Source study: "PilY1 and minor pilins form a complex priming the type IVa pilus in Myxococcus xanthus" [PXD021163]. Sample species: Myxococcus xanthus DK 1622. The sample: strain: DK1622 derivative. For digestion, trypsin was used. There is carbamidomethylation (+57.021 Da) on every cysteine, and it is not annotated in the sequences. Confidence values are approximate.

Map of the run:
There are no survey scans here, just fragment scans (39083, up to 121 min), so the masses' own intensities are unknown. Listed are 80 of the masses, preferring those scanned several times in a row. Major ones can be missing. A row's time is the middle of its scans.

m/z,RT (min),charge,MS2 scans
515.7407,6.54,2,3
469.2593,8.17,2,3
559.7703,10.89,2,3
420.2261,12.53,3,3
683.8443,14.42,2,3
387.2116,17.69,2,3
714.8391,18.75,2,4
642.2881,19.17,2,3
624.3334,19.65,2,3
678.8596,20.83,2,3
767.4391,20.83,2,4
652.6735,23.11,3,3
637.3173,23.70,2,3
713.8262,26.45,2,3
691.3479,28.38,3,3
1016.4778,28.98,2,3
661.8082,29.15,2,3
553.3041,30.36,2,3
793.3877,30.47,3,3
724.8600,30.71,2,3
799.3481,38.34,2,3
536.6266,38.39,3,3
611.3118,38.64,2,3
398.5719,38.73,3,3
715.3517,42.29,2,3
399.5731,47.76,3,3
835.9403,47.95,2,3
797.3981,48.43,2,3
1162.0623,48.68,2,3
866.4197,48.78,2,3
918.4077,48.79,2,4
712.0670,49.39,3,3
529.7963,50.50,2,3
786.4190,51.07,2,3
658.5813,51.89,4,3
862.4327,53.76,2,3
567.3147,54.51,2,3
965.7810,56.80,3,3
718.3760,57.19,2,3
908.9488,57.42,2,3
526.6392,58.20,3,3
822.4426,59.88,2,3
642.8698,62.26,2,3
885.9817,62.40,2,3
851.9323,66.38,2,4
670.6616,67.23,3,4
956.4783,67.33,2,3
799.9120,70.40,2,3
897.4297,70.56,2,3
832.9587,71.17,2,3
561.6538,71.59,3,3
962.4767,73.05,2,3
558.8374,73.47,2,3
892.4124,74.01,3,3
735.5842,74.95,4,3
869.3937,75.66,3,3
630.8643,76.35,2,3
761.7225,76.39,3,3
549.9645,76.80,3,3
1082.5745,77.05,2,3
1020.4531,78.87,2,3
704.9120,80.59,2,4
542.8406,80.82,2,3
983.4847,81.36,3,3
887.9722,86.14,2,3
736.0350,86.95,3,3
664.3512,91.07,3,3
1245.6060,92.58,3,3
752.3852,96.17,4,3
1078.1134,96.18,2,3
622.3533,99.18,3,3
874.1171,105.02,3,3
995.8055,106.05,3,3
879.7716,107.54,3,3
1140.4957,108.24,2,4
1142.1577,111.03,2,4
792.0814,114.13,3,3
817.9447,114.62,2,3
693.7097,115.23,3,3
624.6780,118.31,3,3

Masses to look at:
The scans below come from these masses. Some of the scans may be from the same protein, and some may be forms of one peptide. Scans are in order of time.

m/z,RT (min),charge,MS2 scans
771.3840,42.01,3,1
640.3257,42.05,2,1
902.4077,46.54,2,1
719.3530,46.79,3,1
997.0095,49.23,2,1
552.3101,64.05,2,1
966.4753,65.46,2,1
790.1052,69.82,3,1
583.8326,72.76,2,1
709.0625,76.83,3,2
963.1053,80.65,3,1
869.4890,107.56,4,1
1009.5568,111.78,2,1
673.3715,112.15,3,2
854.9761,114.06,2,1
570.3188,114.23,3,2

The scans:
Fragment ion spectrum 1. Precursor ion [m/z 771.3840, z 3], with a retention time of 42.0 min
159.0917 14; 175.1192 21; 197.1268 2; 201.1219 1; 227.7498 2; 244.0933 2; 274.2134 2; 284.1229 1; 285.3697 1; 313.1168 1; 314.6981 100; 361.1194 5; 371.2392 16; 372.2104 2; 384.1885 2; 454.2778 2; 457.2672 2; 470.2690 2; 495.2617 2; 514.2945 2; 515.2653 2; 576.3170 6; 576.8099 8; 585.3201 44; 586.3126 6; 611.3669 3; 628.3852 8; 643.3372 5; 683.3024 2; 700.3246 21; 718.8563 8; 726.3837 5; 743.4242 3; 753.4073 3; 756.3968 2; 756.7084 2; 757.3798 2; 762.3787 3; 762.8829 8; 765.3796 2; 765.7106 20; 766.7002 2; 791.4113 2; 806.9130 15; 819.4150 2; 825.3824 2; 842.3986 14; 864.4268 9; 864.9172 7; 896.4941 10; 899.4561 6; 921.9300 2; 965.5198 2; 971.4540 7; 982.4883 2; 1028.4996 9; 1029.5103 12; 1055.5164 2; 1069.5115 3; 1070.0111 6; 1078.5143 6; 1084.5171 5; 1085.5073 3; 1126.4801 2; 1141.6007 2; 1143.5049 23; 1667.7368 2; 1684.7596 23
Assignments: y1 = 175.1192, y3 = 371.2392, y5 = 628.3852, y5 2+ = 314.6981, y6 = 743.4242, y6 2+ = 372.2104, y8 2+ = 457.2672, y10 2+ = 585.3201, y14 2+ = 806.9130, y15 2+ = 864.4268, y16 2+ = 921.9300, y19 2+ = 1078.5143, b4 = 470.2690, b6 = 700.3246, b8 = 842.3986, b10 = 1143.5049, b15 = 1684.7596, b17 2+ = 971.4540, b19 2+ = 1069.5115, y5-NH3 = 611.3669, y6-NH3 = 726.3837, y8-NH3 = 896.4941, y10-H2O 2+ = 576.3170, y10-NH3 2+ = 576.8099, y13-H2O 2+ = 762.3787, y13-NH3 2+ = 762.8829, y19-NH3 2+ = 1070.0111, b6-NH3 = 683.3024, b8-NH3 = 825.3824, b10-NH3 = 1126.4801, b15-NH3 = 1667.7368, p-H2O 3+ = 765.3796, p-NH3 3+ = 765.7106, int(PV) = 197.1268, int(DQ) = 244.0933, int(TRPV) = 454.2778, imm. W = 159.0917
Peptide call: RLAEDDAAWDQQGLDTRPVR (high, 99%)

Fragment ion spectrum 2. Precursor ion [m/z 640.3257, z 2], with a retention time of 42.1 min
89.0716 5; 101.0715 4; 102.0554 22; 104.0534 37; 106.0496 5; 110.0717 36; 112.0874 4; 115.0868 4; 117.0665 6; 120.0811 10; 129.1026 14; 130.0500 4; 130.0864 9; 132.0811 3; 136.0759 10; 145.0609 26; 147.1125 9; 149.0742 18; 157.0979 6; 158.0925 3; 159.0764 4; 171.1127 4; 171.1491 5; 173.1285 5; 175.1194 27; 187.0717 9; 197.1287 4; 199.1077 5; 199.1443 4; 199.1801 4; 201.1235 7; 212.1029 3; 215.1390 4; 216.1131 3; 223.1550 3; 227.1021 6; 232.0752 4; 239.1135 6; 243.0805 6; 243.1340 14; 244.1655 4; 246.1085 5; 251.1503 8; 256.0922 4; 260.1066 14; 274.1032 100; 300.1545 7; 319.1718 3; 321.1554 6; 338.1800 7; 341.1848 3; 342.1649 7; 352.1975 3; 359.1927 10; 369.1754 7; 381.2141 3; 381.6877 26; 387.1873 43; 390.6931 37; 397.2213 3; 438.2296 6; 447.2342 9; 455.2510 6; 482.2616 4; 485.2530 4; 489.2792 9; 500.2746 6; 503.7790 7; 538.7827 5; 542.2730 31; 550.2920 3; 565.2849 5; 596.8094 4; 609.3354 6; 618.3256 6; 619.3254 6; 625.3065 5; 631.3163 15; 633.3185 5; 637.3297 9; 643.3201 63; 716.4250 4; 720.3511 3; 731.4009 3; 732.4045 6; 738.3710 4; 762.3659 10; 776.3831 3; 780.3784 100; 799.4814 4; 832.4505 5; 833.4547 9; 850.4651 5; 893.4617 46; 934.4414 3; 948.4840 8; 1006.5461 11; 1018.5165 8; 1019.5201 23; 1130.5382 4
Assignments: y1 = 175.1194, y2 = 338.1800, y3 = 485.2530, y4 = 542.2730, y5 = 643.3201, y6 = 780.3784, y6 2+ = 390.6931, y7 = 893.4617, y7 2+ = 447.2342, y8 = 1006.5461, y8 2+ = 503.7790, y10 2+ = 596.8094, b2 = 145.0609, b3 = 274.1032, b4 = 387.1873, b5 = 500.2746, b6 = 637.3297, b6 2+ = 319.1718, b7 = 738.3710, y1-NH3 = 158.0925, y2-NH3 = 321.1554, y5-H2O = 625.3065, y6-H2O = 762.3659, y6-H2O 2+ = 381.6877, y7-H2O 2+ = 438.2296, b3-H2O = 256.0922, b4-H2O = 369.1754, b5-H2O = 482.2616, b6-H2O = 619.3254, a2 = 117.0665, a3 = 246.1085, a4 = 359.1927, a6 = 609.3354, p-H2O 2+ = 631.3163, int(TG) = 159.0764, int(GE) = 187.0717, int(EL-CO) = 215.1390, int(LH-CO) = 223.1550, int(HT) = 239.1135, int(EL) = 243.1340, int(LH) = 251.1503, int(GEL) = 300.1545, int(LHT) = 352.1975, imm. E = 102.0554, imm. H = 110.0717, imm. R-NH3 = 112.0874, imm. F = 120.0811, imm. Y = 136.0759
Peptide call: SGELLHTGFYR (high, 99%)

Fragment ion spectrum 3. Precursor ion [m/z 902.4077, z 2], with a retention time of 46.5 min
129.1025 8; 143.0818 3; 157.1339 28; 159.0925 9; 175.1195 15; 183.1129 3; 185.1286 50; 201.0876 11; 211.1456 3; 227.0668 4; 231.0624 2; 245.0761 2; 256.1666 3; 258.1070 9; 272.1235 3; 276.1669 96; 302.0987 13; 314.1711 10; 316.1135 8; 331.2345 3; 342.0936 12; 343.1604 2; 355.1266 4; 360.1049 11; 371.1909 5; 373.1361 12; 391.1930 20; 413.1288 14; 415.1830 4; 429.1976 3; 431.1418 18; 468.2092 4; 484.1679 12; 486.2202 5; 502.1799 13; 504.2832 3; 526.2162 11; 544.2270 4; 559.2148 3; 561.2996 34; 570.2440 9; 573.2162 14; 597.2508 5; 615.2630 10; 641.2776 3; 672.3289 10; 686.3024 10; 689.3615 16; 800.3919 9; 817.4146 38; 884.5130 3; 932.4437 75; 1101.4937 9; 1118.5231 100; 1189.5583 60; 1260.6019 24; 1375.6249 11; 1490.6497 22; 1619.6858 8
Assignments: y1 = 175.1195, y2 = 276.1669, y3 = 391.1930, y4 = 504.2832, y5 = 561.2996, y6 = 689.3615, y7 = 817.4146, y8 = 932.4437, y9 = 1118.5231, y10 = 1189.5583, y11 = 1260.6019, y12 = 1375.6249, y13 = 1490.6497, y14 = 1619.6858, b2 = 185.1286, b3 = 314.1711, b4 = 429.1976, b5 = 544.2270, b6 = 615.2630, b7 = 686.3024, y6-NH3 = 672.3289, y7-NH3 = 800.3919, y9-NH3 = 1101.4937, b5-H2O = 526.2162, b6-H2O = 597.2508, a2 = 157.1339, int(AA) = 143.0818, int(AE) = 201.0876, int(ED-H2O) = 227.0668, int(DD) = 231.0624, int(ED) = 245.0761, int(DAA) = 258.1070, int(DDA) = 302.0987, int(AED) = 316.1135, int(EDD-H2O) = 342.0936, int(EDD) = 360.1049, int(DDAA) = 373.1361, int(AEDD) = 431.1418, imm. W = 159.0925
Peptide call: LAEDDAAWDQQGLDTR (high, 99%)

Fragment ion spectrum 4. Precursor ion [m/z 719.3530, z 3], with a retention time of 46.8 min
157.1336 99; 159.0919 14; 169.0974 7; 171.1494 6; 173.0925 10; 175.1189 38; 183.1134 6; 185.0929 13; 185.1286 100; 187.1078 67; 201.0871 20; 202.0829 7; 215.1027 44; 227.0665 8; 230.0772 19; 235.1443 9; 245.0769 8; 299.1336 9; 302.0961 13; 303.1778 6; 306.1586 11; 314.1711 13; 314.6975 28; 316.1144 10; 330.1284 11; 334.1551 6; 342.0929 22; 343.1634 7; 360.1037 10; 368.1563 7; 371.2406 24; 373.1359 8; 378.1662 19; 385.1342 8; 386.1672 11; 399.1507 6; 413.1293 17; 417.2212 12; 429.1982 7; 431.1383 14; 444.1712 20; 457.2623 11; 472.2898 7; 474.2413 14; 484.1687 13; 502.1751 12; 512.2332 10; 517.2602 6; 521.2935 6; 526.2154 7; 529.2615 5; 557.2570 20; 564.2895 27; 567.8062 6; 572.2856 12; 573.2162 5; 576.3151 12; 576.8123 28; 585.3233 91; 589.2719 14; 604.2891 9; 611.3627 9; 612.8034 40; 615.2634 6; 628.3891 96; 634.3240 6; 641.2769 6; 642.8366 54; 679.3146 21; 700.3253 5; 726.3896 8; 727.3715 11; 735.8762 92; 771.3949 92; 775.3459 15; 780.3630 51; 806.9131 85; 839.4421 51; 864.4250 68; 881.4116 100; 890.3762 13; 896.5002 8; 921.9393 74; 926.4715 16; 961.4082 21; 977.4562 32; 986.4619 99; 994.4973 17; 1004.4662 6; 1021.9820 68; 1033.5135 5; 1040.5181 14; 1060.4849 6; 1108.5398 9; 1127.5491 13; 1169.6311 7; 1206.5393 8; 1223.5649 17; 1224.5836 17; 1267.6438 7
Relative to scan 1, the neutral mass is about 156.09 Da lighter. The peaks in common include scan 1's y3, y5, y5 2+, y8 2+, y10 2+, y14 2+, y15 2+ and y16 2+. Shifted by that mass: scan 1's b4 to 314.1711 (b3 here).
Assignments: y1 = 175.1189, y3 = 371.2406, y5 = 628.3891, y5 2+ = 314.6975, y8 2+ = 457.2623, y9 2+ = 521.2935, y10 = 1169.6311, y10 2+ = 585.3233, y11 2+ = 642.8366, y12 2+ = 735.8762, y13 2+ = 771.3949, y14 2+ = 806.9131, y15 2+ = 864.4250, y16 2+ = 921.9393, y17 2+ = 986.4619, y18 2+ = 1021.9820, b2 = 185.1286, b3 = 314.1711, b4 = 429.1982, b6 = 615.2634, y5-NH3 = 611.3627, y6-NH3 = 726.3896, y8-NH3 = 896.5002, y10-H2O 2+ = 576.3151, y10-NH3 2+ = 576.8123, y11-NH3 = 1267.6438, y11-NH3 2+ = 634.3240, y17-H2O 2+ = 977.4562, b5-H2O = 526.2154, a2 = 157.1336, int(AE-CO) = 173.0925, int(AE) = 201.0871, int(ED-H2O) = 227.0665, int(ED) = 245.0769, int(DDA) = 302.0961, int(AED) = 316.1144, int(EDD-H2O) = 342.0929, int(EDD) = 360.1037, int(DDAA) = 373.1359, int(AEDD) = 431.1383, imm. W = 159.0919
Peptide call: LAEDDAAWDQQGLDTRPVR (high, 99%)

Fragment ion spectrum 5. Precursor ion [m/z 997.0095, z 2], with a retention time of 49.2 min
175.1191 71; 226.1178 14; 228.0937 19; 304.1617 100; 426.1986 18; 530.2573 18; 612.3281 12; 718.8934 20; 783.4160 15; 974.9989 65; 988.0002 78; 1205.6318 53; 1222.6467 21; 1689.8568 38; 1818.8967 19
Assignments: y1 = 175.1191, y2 = 304.1617, y4 = 530.2573, y6 = 783.4160, y10 = 1222.6467, y12 2+ = 718.8934, b15 = 1689.8568, b16 = 1818.8967, y10-NH3 = 1205.6318, p-H2O 2+ = 988.0002, int(PQ) = 226.1178, int(PQAE) = 426.1986
Peptide call: MPQAETLPQITPRPEER (fairly high, 90%)

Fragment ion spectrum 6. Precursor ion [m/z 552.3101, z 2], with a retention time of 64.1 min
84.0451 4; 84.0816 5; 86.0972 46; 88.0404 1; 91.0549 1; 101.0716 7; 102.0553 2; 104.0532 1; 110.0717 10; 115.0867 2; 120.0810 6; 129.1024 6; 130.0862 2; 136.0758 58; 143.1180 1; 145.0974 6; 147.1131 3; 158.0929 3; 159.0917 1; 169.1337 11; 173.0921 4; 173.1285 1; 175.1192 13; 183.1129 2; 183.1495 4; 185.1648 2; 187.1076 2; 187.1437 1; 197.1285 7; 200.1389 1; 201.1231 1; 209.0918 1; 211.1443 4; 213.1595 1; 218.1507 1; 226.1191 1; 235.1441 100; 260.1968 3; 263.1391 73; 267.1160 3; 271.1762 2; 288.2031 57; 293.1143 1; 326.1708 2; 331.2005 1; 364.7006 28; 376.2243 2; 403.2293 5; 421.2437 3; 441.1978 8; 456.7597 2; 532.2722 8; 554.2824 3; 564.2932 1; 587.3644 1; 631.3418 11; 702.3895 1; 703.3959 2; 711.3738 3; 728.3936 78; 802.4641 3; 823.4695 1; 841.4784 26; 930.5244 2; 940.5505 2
Assignments: y1 = 175.1192, y2 = 288.2031, y3 = 403.2293, y4 = 532.2722, y5 = 631.3418, y6 = 728.3936, y6 2+ = 364.7006, y7 = 841.4784, y7 2+ = 421.2437, y8 = 940.5505, b2 = 263.1391, b3 = 376.2243, y1-NH3 = 158.0929, y2-NH3 = 271.1762, y6-NH3 = 711.3738, y7-H2O = 823.4695, a2 = 235.1441, int(PV-CO) = 169.1337, int(LP-CO) = 183.1495, int(VL-CO) = 185.1648, int(PV) = 197.1285, int(LP) = 211.1443, int(VL) = 213.1595, int(PVE) = 326.1708, int(PVED) = 441.1978, int(PVEDL) = 554.2824, imm. E-H2O = 84.0451, imm. L/I = 86.0972, imm. D = 88.0404, imm. E = 102.0553, imm. Y = 136.0758
Peptide call: YVLPVEDLR (high, 99%)

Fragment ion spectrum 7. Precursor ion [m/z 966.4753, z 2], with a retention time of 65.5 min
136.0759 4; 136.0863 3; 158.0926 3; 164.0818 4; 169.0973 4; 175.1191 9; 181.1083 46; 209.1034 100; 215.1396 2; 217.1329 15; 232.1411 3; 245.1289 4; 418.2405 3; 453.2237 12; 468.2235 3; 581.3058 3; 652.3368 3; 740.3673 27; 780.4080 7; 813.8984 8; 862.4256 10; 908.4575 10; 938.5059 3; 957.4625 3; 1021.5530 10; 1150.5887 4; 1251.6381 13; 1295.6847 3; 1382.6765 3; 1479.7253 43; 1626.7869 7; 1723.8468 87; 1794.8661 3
Assignments: y1 = 175.1191, y2 = 232.1411, y4 = 418.2405, y5 = 581.3058, y6 = 652.3368, y7 = 780.4080, y8 = 908.4575, y9 = 1021.5530, y10 = 1150.5887, y11 = 1251.6381, y12 = 1382.6765, y13 = 1479.7253, y13 2+ = 740.3673, y14 = 1626.7869, y14 2+ = 813.8984, y15 = 1723.8468, y15 2+ = 862.4256, y16 = 1794.8661, b2 = 209.1034, b4 = 453.2237, y1-NH3 = 158.0926, a2 = 181.1083, p-H2O 2+ = 957.4625, int(AP) = 169.0973, int(PF-CO) = 217.1329, int(PF) = 245.1289, imm. Y = 136.0759
Peptide call: HAPFPMTEIQQAYSVGR (high, 99%)

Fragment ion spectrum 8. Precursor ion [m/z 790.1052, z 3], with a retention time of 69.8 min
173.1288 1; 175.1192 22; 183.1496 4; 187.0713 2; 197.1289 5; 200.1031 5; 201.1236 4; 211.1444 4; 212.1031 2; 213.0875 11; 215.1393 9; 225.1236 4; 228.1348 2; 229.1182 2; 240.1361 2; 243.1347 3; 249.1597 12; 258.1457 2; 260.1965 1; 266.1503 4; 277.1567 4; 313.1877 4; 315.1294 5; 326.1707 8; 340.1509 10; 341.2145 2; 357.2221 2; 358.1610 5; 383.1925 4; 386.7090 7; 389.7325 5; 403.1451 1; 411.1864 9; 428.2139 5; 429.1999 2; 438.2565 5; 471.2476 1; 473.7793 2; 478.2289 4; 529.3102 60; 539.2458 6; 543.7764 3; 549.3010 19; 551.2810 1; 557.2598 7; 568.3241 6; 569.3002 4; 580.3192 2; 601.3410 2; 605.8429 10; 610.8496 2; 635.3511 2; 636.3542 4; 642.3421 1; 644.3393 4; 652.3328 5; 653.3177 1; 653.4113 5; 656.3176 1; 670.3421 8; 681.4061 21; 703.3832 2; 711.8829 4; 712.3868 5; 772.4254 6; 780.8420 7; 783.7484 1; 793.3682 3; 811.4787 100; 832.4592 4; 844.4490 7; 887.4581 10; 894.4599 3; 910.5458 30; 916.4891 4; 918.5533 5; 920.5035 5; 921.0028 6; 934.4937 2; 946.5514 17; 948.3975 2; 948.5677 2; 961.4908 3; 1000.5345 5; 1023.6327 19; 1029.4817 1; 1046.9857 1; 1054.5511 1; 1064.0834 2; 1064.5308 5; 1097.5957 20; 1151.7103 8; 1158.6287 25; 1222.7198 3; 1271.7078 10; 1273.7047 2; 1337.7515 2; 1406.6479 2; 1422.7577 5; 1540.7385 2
Assignments: y1 = 175.1192, y5 = 529.3102, y6 = 644.3393, y7 = 772.4254, y8 = 887.4581, y9 = 1000.5345, y10 = 1097.5957, y10 2+ = 549.3010, y11 2+ = 605.8429, y13 = 1422.7577, y13 2+ = 711.8829, y16 2+ = 844.4490, b3 = 357.2221, b5 = 568.3241, b6 = 681.4061, b7 2+ = 389.7325, b8 2+ = 438.2565, b9 = 946.5514, b9 2+ = 473.7793, b11 = 1158.6287, b12 = 1271.7078, b12 2+ = 636.3542, b17 2+ = 920.5035, a6 = 653.4113, a9 = 918.5533, int(GSL-H2O) = 240.1361, int(GSL) = 258.1457, int(PPA) = 266.1503, int(PDL) = 326.1707, int(PPAPD) = 478.2289, y13 2+ iso1 = 712.3868, b17 2+ iso1 = 921.0028
Peptide call: SRLPNLPPAPDLPLDKDPGSLR (high, 99%)
Probable co-eluting peptide: ELDAQLVPLQQAVR, charge 2, m/z 790.44; its peaks: b2 = 243.1347, b3 = 358.1610, b4 = 429.1999, b5 = 557.2598, y5 = 601.3410, b6 = 670.3421, y7 = 811.4787, y8 = 910.5458, y9 = 1023.6327, y11 = 1222.7198, y12 = 1337.7515

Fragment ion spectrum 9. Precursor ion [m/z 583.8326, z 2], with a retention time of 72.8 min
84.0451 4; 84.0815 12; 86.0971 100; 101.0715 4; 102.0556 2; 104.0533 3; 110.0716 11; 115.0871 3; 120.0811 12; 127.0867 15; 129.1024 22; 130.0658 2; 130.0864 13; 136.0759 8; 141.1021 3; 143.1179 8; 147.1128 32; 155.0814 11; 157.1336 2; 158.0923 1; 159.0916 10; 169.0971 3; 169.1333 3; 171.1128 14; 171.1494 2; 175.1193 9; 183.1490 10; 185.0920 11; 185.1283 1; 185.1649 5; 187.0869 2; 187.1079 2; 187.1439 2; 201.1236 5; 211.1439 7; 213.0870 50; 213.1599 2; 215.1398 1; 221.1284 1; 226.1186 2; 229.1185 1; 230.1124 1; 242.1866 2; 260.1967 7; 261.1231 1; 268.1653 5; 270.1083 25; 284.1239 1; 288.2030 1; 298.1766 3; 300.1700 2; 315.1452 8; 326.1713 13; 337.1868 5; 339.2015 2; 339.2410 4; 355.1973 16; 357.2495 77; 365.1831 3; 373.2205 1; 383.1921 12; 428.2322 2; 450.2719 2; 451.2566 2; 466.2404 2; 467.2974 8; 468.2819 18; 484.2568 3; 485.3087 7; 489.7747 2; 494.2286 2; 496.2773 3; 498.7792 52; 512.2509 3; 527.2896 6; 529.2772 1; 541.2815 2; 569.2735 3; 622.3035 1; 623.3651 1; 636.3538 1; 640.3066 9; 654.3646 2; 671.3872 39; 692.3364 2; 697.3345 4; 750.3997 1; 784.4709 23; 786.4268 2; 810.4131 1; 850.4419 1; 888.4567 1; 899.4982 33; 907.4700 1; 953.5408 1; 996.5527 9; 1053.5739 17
Assignments: y1 = 147.1128, y2 = 260.1967, y3 = 357.2495, y4 = 485.3087, y5 = 671.3872, y6 = 784.4709, y7 = 899.4982, y8 = 996.5527, y8 2+ = 498.7792, y9 = 1053.5739, y9 2+ = 527.2896, b2 = 171.1128, b3 = 268.1653, b4 = 383.1921, b5 = 496.2773, b7 = 810.4131, b8 = 907.4700, y1-H2O = 129.1024, y1-NH3 = 130.0864, y2-H2O = 242.1866, y3-H2O = 339.2410, y4-H2O = 467.2974, y4-NH3 = 468.2819, y5-NH3 = 654.3646, y8-H2O 2+ = 489.7747, b4-H2O = 365.1831, a2 = 143.1179, a4 = 355.1973, int(GP-CO) = 127.0867, int(GP) = 155.0814, int(PL-CO) = 183.1490, int(PD-CO) = 185.0920, int(DI-CO) = 201.1236, int(PL) = 211.1439, int(PD) = 213.0870, int(QP) = 226.1186, int(DI) = 229.1185, int(GPD) = 270.1083, int(IW) = 300.1700, int(WQ) = 315.1452, int(PDI) = 326.1713, int(QPL) = 339.2015, int(IWQ) = 428.2322, int(PDIW) = 512.2509, int(PDIWQ) = 640.3066, imm. Q-NH3 = 84.0451, imm. K-NH3 = 84.0815, imm. L/I = 86.0971, imm. Q = 101.0715, imm. W = 159.0916
Peptide call: LGPDIWQPLK (high, 99%)

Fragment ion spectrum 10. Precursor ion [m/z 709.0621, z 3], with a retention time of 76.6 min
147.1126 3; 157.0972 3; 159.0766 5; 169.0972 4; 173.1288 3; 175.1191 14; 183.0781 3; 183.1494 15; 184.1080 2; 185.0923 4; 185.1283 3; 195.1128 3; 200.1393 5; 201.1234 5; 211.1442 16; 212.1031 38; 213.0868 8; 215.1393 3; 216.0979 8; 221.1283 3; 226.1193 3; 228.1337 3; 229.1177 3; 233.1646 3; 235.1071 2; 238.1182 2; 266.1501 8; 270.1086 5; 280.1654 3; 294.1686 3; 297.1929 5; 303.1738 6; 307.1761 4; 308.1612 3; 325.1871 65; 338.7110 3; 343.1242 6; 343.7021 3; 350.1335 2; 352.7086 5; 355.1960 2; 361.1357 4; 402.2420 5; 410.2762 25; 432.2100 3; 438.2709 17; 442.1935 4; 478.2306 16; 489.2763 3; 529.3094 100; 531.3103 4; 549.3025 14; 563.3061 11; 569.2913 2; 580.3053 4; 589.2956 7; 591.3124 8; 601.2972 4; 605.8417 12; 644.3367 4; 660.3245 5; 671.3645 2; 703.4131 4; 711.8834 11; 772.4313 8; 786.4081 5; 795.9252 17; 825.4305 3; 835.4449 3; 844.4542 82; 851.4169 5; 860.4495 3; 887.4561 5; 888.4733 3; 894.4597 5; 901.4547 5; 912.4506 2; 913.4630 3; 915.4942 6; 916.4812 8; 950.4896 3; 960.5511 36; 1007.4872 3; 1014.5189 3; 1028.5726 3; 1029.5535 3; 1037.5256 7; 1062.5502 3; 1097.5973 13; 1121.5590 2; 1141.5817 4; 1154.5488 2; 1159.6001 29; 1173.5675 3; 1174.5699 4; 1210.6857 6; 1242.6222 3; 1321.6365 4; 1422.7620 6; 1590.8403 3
Compared with scan 8, this peptide measures about 243.13 Da lighter. Recurring here: scan 8's y7, y8, y10, y10 2+, y11 2+, y13, y13 2+ and y16 2+. Shifted by that mass: scan 8's b5 to 325.1871 (b3 here), b6 to 438.2709 (b4 here), b9 to 703.4131 (b7 here), b11 to 915.4942 (b9 here), b12 to 1028.5726 (b10 here).
Assignments: y1 = 175.1191, y5 = 529.3094, y6 = 644.3367, y7 = 772.4313, y8 = 887.4561, y10 = 1097.5973, y10 2+ = 549.3025, y11 = 1210.6857, y11 2+ = 605.8417, y13 = 1422.7620, y13 2+ = 711.8834, y15 = 1590.8403, y15 2+ = 795.9252, y16 2+ = 844.4542, y19 3+ = 671.3645, b2 = 211.1442, b3 = 325.1871, b4 = 438.2709, b7 = 703.4131, b9 = 915.4942, b10 = 1028.5726, y16-H2O 2+ = 835.4449, b3-H2O = 307.1761, b3-NH3 = 308.1612, a2 = 183.1494, a3 = 297.1929, a4 = 410.2762, int(PA) = 169.0972, int(SL-CO) = 173.1288, int(PN-CO) = 184.1080, int(PD-CO) = 185.0923, int(PP) = 195.1128, int(NL-CO) = 200.1393, int(SL) = 201.1234, int(PN) = 212.1031, int(PD) = 213.0868, int(NL) = 228.1337, int(DL) = 229.1177, int(PPA) = 266.1501, int(DPG) = 270.1086, int(PGSL) = 355.1960, int(PPAPD) = 478.2306, int(PLDKD) = 569.2913, int(PPAPDL) = 591.3124
Peptide call: LPNLPPAPDLPLDKDPGSLR (high, 99%)

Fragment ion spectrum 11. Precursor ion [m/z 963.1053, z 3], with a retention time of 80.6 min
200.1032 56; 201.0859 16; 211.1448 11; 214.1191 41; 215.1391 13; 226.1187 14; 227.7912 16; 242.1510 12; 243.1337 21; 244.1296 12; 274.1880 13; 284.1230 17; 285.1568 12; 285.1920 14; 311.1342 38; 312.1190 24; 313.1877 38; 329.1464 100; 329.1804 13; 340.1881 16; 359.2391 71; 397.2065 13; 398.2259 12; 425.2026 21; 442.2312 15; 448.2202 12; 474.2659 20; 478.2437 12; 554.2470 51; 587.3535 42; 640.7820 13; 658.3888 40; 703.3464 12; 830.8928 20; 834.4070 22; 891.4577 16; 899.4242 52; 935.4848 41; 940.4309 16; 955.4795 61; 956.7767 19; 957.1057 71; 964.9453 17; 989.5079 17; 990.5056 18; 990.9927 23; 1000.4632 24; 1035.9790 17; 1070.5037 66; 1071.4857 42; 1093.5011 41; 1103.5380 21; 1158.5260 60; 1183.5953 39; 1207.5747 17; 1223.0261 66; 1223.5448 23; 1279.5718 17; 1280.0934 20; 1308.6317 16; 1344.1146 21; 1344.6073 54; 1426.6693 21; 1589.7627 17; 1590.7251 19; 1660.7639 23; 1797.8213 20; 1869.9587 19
Assignments: y3 = 359.2391, y4 = 474.2659, y5 = 587.3535, y6 = 658.3888, y7 2+ = 398.2259, y8 = 955.4795, y8 2+ = 478.2437, y9 = 1070.5037, y10 = 1183.5953, y12 = 1426.6693, y13 = 1589.7627, y14 = 1660.7639, y14 2+ = 830.8928, y15 = 1797.8213, y15 2+ = 899.4242, y16 2+ = 964.9453, y17 2+ = 1000.4632, y18 2+ = 1035.9790, y20 2+ = 1158.5260, y21 2+ = 1223.0261, y22 2+ = 1279.5718, y23 2+ = 1344.1146, b2 = 200.1032, b3 = 329.1464, b4 = 442.2312, b3-H2O = 311.1342, b3-NH3 = 312.1190, b4-NH3 = 425.2026, b5-NH3 = 554.2470, b9-H2O = 940.4309, b12-NH3 2+ = 640.7820, p-H2O 3+ = 956.7767, p-NH3 3+ = 957.1057, int(AE) = 201.0859, int(EL-CO) = 215.1391, int(EL) = 243.1337, y23 2+ iso1 = 1344.6073
Peptide call: QAELEMNAAMHAYNEIDCHALDLAR at M+1 (high, 99%)

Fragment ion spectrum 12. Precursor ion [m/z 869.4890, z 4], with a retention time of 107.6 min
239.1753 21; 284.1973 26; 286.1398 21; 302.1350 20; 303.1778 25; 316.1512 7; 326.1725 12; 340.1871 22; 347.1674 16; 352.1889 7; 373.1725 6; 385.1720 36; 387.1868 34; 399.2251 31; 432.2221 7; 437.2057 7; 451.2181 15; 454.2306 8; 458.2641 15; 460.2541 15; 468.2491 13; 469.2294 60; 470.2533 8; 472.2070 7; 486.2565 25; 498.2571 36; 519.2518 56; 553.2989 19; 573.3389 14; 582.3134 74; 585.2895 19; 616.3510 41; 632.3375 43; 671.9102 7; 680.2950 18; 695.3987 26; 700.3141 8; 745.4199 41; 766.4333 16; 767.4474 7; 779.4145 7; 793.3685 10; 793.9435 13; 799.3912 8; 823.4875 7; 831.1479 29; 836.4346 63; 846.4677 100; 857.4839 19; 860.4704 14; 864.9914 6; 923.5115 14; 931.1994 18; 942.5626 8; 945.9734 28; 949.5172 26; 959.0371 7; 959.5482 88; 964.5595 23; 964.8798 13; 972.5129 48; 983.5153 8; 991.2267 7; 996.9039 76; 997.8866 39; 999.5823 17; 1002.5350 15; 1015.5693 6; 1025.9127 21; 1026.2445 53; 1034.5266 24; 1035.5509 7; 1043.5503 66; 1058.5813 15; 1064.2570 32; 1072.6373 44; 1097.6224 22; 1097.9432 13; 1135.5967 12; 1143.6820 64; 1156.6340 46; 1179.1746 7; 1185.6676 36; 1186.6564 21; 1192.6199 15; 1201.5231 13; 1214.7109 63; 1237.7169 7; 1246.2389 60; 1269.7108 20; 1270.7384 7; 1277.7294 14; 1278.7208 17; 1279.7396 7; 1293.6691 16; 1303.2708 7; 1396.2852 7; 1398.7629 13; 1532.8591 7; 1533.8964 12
Assignments: y2 = 303.1778, y3 = 432.2221, y4 = 519.2518, y5 = 632.3375, y6 = 745.4199, y7 = 846.4677, y8 = 959.5482, y9 = 1072.6373, y10 = 1143.6820, y11 = 1214.7109, y12 2+ = 671.9102, y23 2+ = 1246.2389, y23 3+ = 831.1479, y27 3+ = 964.5595, y28 3+ = 996.9039, y29 3+ = 1025.9127, y30 3+ = 1064.2570, b3 = 284.1973, b4 = 399.2251, b5 = 486.2565, b10 = 983.5153, y23-NH3 2+ = 1237.7169, b5-H2O = 468.2491, a5 = 458.2641, p-NH3 4+ = 864.9914, int(AVD) = 286.1398, int(VDS) = 302.1350, int(EIP) = 340.1871, int(AVDS) = 373.1725, int(PTGE) = 385.1720, int(PTGEI) = 498.2571, y29 3+ iso1 = 1026.2445
Peptide call: LAVDSPTGEIPGALREQLVANKAALLTLLSEQR at M+1 (fairly high, 90%); LAVDSPTGEIPGALREQLVAN[+0.9840]KAALLTLLSEQR (very low, 5%)
The extra dalton could be deamidation or an isotope peak.

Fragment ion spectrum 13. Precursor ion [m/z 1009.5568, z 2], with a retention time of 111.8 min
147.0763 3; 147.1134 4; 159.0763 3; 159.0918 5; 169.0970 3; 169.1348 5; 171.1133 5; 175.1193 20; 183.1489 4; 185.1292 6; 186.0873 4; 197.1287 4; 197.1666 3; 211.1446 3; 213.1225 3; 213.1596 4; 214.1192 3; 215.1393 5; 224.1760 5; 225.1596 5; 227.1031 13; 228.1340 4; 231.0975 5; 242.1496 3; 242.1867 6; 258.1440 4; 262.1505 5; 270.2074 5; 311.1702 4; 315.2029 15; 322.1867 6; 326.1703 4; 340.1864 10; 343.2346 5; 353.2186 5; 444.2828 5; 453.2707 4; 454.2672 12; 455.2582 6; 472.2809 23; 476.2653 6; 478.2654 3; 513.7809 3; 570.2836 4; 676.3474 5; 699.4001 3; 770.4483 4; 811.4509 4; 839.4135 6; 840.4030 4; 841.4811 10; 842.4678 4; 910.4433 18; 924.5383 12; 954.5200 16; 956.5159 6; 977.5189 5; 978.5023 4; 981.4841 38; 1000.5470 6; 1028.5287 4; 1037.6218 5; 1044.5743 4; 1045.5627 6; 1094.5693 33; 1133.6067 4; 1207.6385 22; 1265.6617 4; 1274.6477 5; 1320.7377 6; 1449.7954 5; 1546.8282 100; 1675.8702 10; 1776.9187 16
Assignments: y1 = 175.1193, y4 = 476.2653, y6 = 676.3474, y7 = 839.4135, y8 = 910.4433, y9 = 981.4841, y10 = 1094.5693, y11 = 1207.6385, y12 = 1320.7377, y13 = 1449.7954, y14 = 1546.8282, y15 = 1675.8702, y16 = 1776.9187, b2 = 242.1867, b3 = 343.2346, b4 = 472.2809, b7 = 811.4509, b8 = 924.5383, b9 = 1037.6218, b2-H2O = 224.1760, b2-NH3 = 225.1596, b4-H2O = 454.2672, b4-NH3 = 455.2582, a4 = 444.2828, p-H2O 2+ = 1000.5470, int(LA) = 185.1292, int(LT-H2O) = 197.1287, int(LT) = 215.1393, int(EP) = 227.1031, int(TE) = 231.0975, int(PEL) = 340.1864, int(PELL) = 453.2707
Peptide call: KLTEPELLLAAYAEVMAR (high, 99%)

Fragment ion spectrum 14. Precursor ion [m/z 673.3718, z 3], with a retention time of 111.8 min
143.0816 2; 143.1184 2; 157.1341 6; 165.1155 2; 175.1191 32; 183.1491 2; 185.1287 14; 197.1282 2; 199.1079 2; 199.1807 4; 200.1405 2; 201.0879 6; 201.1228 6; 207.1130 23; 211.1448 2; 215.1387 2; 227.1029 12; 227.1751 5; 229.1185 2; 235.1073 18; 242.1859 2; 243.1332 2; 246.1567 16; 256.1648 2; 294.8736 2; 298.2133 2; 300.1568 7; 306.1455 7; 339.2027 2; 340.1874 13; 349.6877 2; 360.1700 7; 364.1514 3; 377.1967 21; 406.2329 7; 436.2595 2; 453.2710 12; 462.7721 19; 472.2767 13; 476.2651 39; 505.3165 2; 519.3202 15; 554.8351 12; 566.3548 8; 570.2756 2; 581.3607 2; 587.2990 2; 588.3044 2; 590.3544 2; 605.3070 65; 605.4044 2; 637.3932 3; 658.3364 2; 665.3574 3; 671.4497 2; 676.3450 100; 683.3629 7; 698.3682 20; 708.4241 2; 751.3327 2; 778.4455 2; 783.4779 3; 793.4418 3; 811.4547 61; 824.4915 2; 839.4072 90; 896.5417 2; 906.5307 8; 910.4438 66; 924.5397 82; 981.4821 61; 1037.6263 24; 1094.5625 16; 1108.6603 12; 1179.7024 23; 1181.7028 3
Same neutral mass as scan 13, at another charge and at about the same time. Recurring here: scan 13's b9, y1, y4, y6, y7, y8, y9 and y10.
Assignments: y1 = 175.1191, y2 = 246.1567, y3 = 377.1967, y4 = 476.2651, y5 = 605.3070, y6 = 676.3450, y7 = 839.4072, y8 = 910.4438, y9 = 981.4821, y10 = 1094.5625, b2 = 242.1859, b4 = 472.2767, b6 = 698.3682, b6 2+ = 349.6877, b7 = 811.4547, b7 2+ = 406.2329, b8 = 924.5397, b8 2+ = 462.7721, b9 = 1037.6263, b9 2+ = 519.3202, b10 = 1108.6603, b10 2+ = 554.8351, b11 = 1179.7024, b11 2+ = 590.3544, y3-NH3 = 360.1700, y5-H2O = 587.2990, y6-H2O = 658.3364, b7-H2O = 793.4418, b8-H2O = 906.5307, a8 = 896.5417, int(AA) = 143.0816, int(LA-CO) = 157.1341, int(LA) = 185.1287, int(LT-H2O) = 197.1282, int(EP-CO) = 199.1079, int(LL-CO) = 199.1807, int(AE) = 201.0879, int(EV-CO) = 201.1228, int(AY-CO) = 207.1130, int(LT) = 215.1387, int(EP) = 227.1029, int(LL) = 227.1751, int(EV) = 229.1185, int(AY) = 235.1073, int(EL) = 243.1332, int(LAA) = 256.1648, int(LLA) = 298.2133, int(AEV) = 300.1568, int(AAY) = 306.1455, int(PEL) = 340.1874, int(YAE) = 364.1514, int(PELL) = 453.2710, int(PELLL) = 566.3548, int(PELLLA) = 637.3932
Peptide call: KLTEPELLLAAYAEVMAR (high, 99%)

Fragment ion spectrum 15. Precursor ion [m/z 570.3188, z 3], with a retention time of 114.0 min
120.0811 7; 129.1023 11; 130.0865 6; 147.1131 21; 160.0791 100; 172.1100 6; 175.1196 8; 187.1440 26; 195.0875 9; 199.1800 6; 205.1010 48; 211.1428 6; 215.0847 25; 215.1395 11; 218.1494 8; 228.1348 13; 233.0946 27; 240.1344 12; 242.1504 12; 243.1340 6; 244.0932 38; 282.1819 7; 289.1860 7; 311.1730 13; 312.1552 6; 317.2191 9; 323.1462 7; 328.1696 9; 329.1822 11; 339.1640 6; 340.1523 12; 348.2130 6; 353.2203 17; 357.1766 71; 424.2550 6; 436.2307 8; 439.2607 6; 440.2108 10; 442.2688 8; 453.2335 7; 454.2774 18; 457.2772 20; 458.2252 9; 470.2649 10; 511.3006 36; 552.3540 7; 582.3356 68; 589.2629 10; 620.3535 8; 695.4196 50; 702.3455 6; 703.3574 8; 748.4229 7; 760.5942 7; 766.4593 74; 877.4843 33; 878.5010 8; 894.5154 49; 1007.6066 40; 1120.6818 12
Assignments: y1 = 147.1131, y3 = 317.2191, y4 = 454.2774, y5 = 511.3006, y6 = 582.3356, y7 = 695.4196, y7 2+ = 348.2130, y8 = 766.4593, y9 = 894.5154, y10 = 1007.6066, y11 = 1120.6818, b2 = 233.0946, b5 = 589.2629, b6 = 702.3455, y1-H2O = 129.1023, y1-NH3 = 130.0865, y9-NH3 = 877.4843, b2-H2O = 215.0847, b3-H2O = 328.1696, a2 = 205.1010, int(TL-CO) = 187.1440, int(GH) = 195.0875, int(TL) = 215.1395, int(LN) = 228.1348, int(LQ) = 242.1504, int(EL) = 243.1340, int(NE) = 244.0932, int(TLN-H2O) = 311.1730, int(AGHG) = 323.1462, int(TLN) = 329.1822, int(LNE-H2O) = 339.1640, int(LNE) = 357.1766, int(TLNE) = 458.2252
Peptide call: MTLNELLQALAGHGIK (high, 99%)

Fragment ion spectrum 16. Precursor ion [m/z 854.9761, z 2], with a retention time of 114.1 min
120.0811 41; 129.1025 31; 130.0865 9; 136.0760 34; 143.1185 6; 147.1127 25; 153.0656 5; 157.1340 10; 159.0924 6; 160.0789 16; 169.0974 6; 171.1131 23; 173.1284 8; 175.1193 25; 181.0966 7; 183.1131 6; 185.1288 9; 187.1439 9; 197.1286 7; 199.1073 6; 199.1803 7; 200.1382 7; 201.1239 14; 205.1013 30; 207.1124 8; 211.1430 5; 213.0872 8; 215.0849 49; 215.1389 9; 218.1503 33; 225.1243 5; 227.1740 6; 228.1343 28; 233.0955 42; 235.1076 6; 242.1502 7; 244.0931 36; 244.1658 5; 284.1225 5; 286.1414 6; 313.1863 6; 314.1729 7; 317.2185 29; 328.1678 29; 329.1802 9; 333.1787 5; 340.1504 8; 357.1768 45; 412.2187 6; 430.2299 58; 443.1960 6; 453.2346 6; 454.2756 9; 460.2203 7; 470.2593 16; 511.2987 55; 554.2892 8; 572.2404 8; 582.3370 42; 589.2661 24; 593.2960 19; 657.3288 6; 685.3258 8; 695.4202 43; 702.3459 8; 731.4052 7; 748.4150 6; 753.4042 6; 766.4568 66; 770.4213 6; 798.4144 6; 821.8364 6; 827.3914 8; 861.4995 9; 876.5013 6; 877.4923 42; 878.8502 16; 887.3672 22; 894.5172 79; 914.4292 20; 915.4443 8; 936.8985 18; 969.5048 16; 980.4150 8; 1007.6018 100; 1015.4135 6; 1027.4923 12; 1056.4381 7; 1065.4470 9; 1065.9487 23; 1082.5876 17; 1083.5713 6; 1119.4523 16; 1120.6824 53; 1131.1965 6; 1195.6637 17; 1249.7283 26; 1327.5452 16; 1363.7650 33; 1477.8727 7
Same neutral mass as scan 15, at another charge and at about the same time. Recurring here: scan 15's y4, y5, y6, y7, y8, y9, y10 and y11.
Assignments: y1 = 147.1127, y3 = 317.2185, y4 = 454.2756, y5 = 511.2987, y6 = 582.3370, y7 = 695.4202, y8 = 766.4568, y9 = 894.5172, y10 = 1007.6018, y11 = 1120.6824, y12 = 1249.7283, y13 = 1363.7650, b2 = 233.0955, b4 = 460.2203, b5 = 589.2661, b6 = 702.3459, y1-H2O = 129.1025, y1-NH3 = 130.0865, y9-NH3 = 877.4923, b2-H2O = 215.0849, b3-H2O = 328.1678, b4-NH3 = 443.1960, b5-NH3 = 572.2404, b6-NH3 = 685.3258, b7-NH3 = 798.4144, a2 = 205.1013, int(GI-CO) = 143.1185, int(AL-CO) = 157.1340, int(GI) = 171.1131, int(AL) = 185.1288, int(TL-CO) = 187.1439, int(TL-H2O) = 197.1286, int(LL-CO) = 199.1803, int(LN-CO) = 200.1382, int(TL) = 215.1389, int(LL) = 227.1740, int(LN) = 228.1343, int(LQ) = 242.1502, int(NE) = 244.0931, int(LQA) = 313.1863, int(TLN) = 329.1802, int(LNE) = 357.1768, int(LNEL) = 470.2593
Peptide call: MTLNELLQALAGHGIK (high, 99%)
Probable co-eluting peptide: SFMDGFRYDAHPMSMVSSTVAALSSFYPDAK, charge 4, m/z 854.64; its peaks: y2 = 218.1503, b2 = 235.1076, y3 = 333.1787, y4 = 430.2299, y5 = 593.2960, y7 = 827.3914, y8 = 914.4292, b9 = 1119.4523, b11 = 1327.5452

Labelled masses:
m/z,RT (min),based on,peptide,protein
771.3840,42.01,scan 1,RLAEDDAAWDQQGLDTRPVR,Non-ribosomal peptide synthase/polyketide synthase (Q1D4E9)
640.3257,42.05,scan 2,SGELLHTGFYR,Non-ribosomal peptide synthase/polyketide synthase (Q1D4E9)
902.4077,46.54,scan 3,LAEDDAAWDQQGLDTR,Non-ribosomal peptide synthase/polyketide synthase (Q1D4E9)
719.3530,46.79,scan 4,LAEDDAAWDQQGLDTRPVR,Non-ribosomal peptide synthase/polyketide synthase (Q1D4E9)
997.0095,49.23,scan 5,MPQAETLPQITPRPEER,Non-ribosomal peptide synthase/polyketide synthase (Q1D4E9)
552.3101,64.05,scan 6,YVLPVEDLR,Non-ribosomal peptide synthase/polyketide synthase (Q1D4E9)
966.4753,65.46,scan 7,HAPFPMTEIQQAYSVGR,Non-ribosomal peptide synthase/polyketide synthase (Q1D4E9)
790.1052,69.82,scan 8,SRLPNLPPAPDLPLDKDPGSLR,Non-ribosomal peptide synthase/polyketide synthase (Q1D4E9)
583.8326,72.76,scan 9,LGPDIWQPLK,Non-ribosomal peptide synthase/polyketide synthase (Q1D4E9)
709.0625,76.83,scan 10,LPNLPPAPDLPLDKDPGSLR,Non-ribosomal peptide synthase/polyketide synthase (Q1D4E9)
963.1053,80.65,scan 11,QAELEMNAAMHAYNEIDCHALDLAR at M+1,Non-ribosomal peptide synthase/polyketide synthase (Q1D4E9)
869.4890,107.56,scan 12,LAVDSPTGEIPGALREQLVANKAALLTLLSEQR at M+1,Non-ribosomal peptide synthase/polyketide synthase (Q1D4E9)
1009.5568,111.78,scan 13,KLTEPELLLAAYAEVMAR,Non-ribosomal peptide synthase/polyketide synthase (Q1D4E9)
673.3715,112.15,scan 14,KLTEPELLLAAYAEVMAR,Non-ribosomal peptide synthase/polyketide synthase (Q1D4E9)
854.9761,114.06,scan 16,MTLNELLQALAGHGIK,Non-ribosomal peptide synthase/polyketide synthase (Q1D4E9)
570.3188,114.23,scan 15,MTLNELLQALAGHGIK,Non-ribosomal peptide synthase/polyketide synthase (Q1D4E9)

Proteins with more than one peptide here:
- Scans 1, 2, 3, 4, 5, 6, 7, 8, 9, 10, 11, 12, 13, 14, 15 and 16: 14 peptides of Non-ribosomal peptide synthase/polyketide synthase (MXAN_4299, Q1D4E9). These scans cover residues 1-16, 24-115, 149-157, 267-288, 299-308, 315-332, 500-519 and 535-545 of its 2973 residues.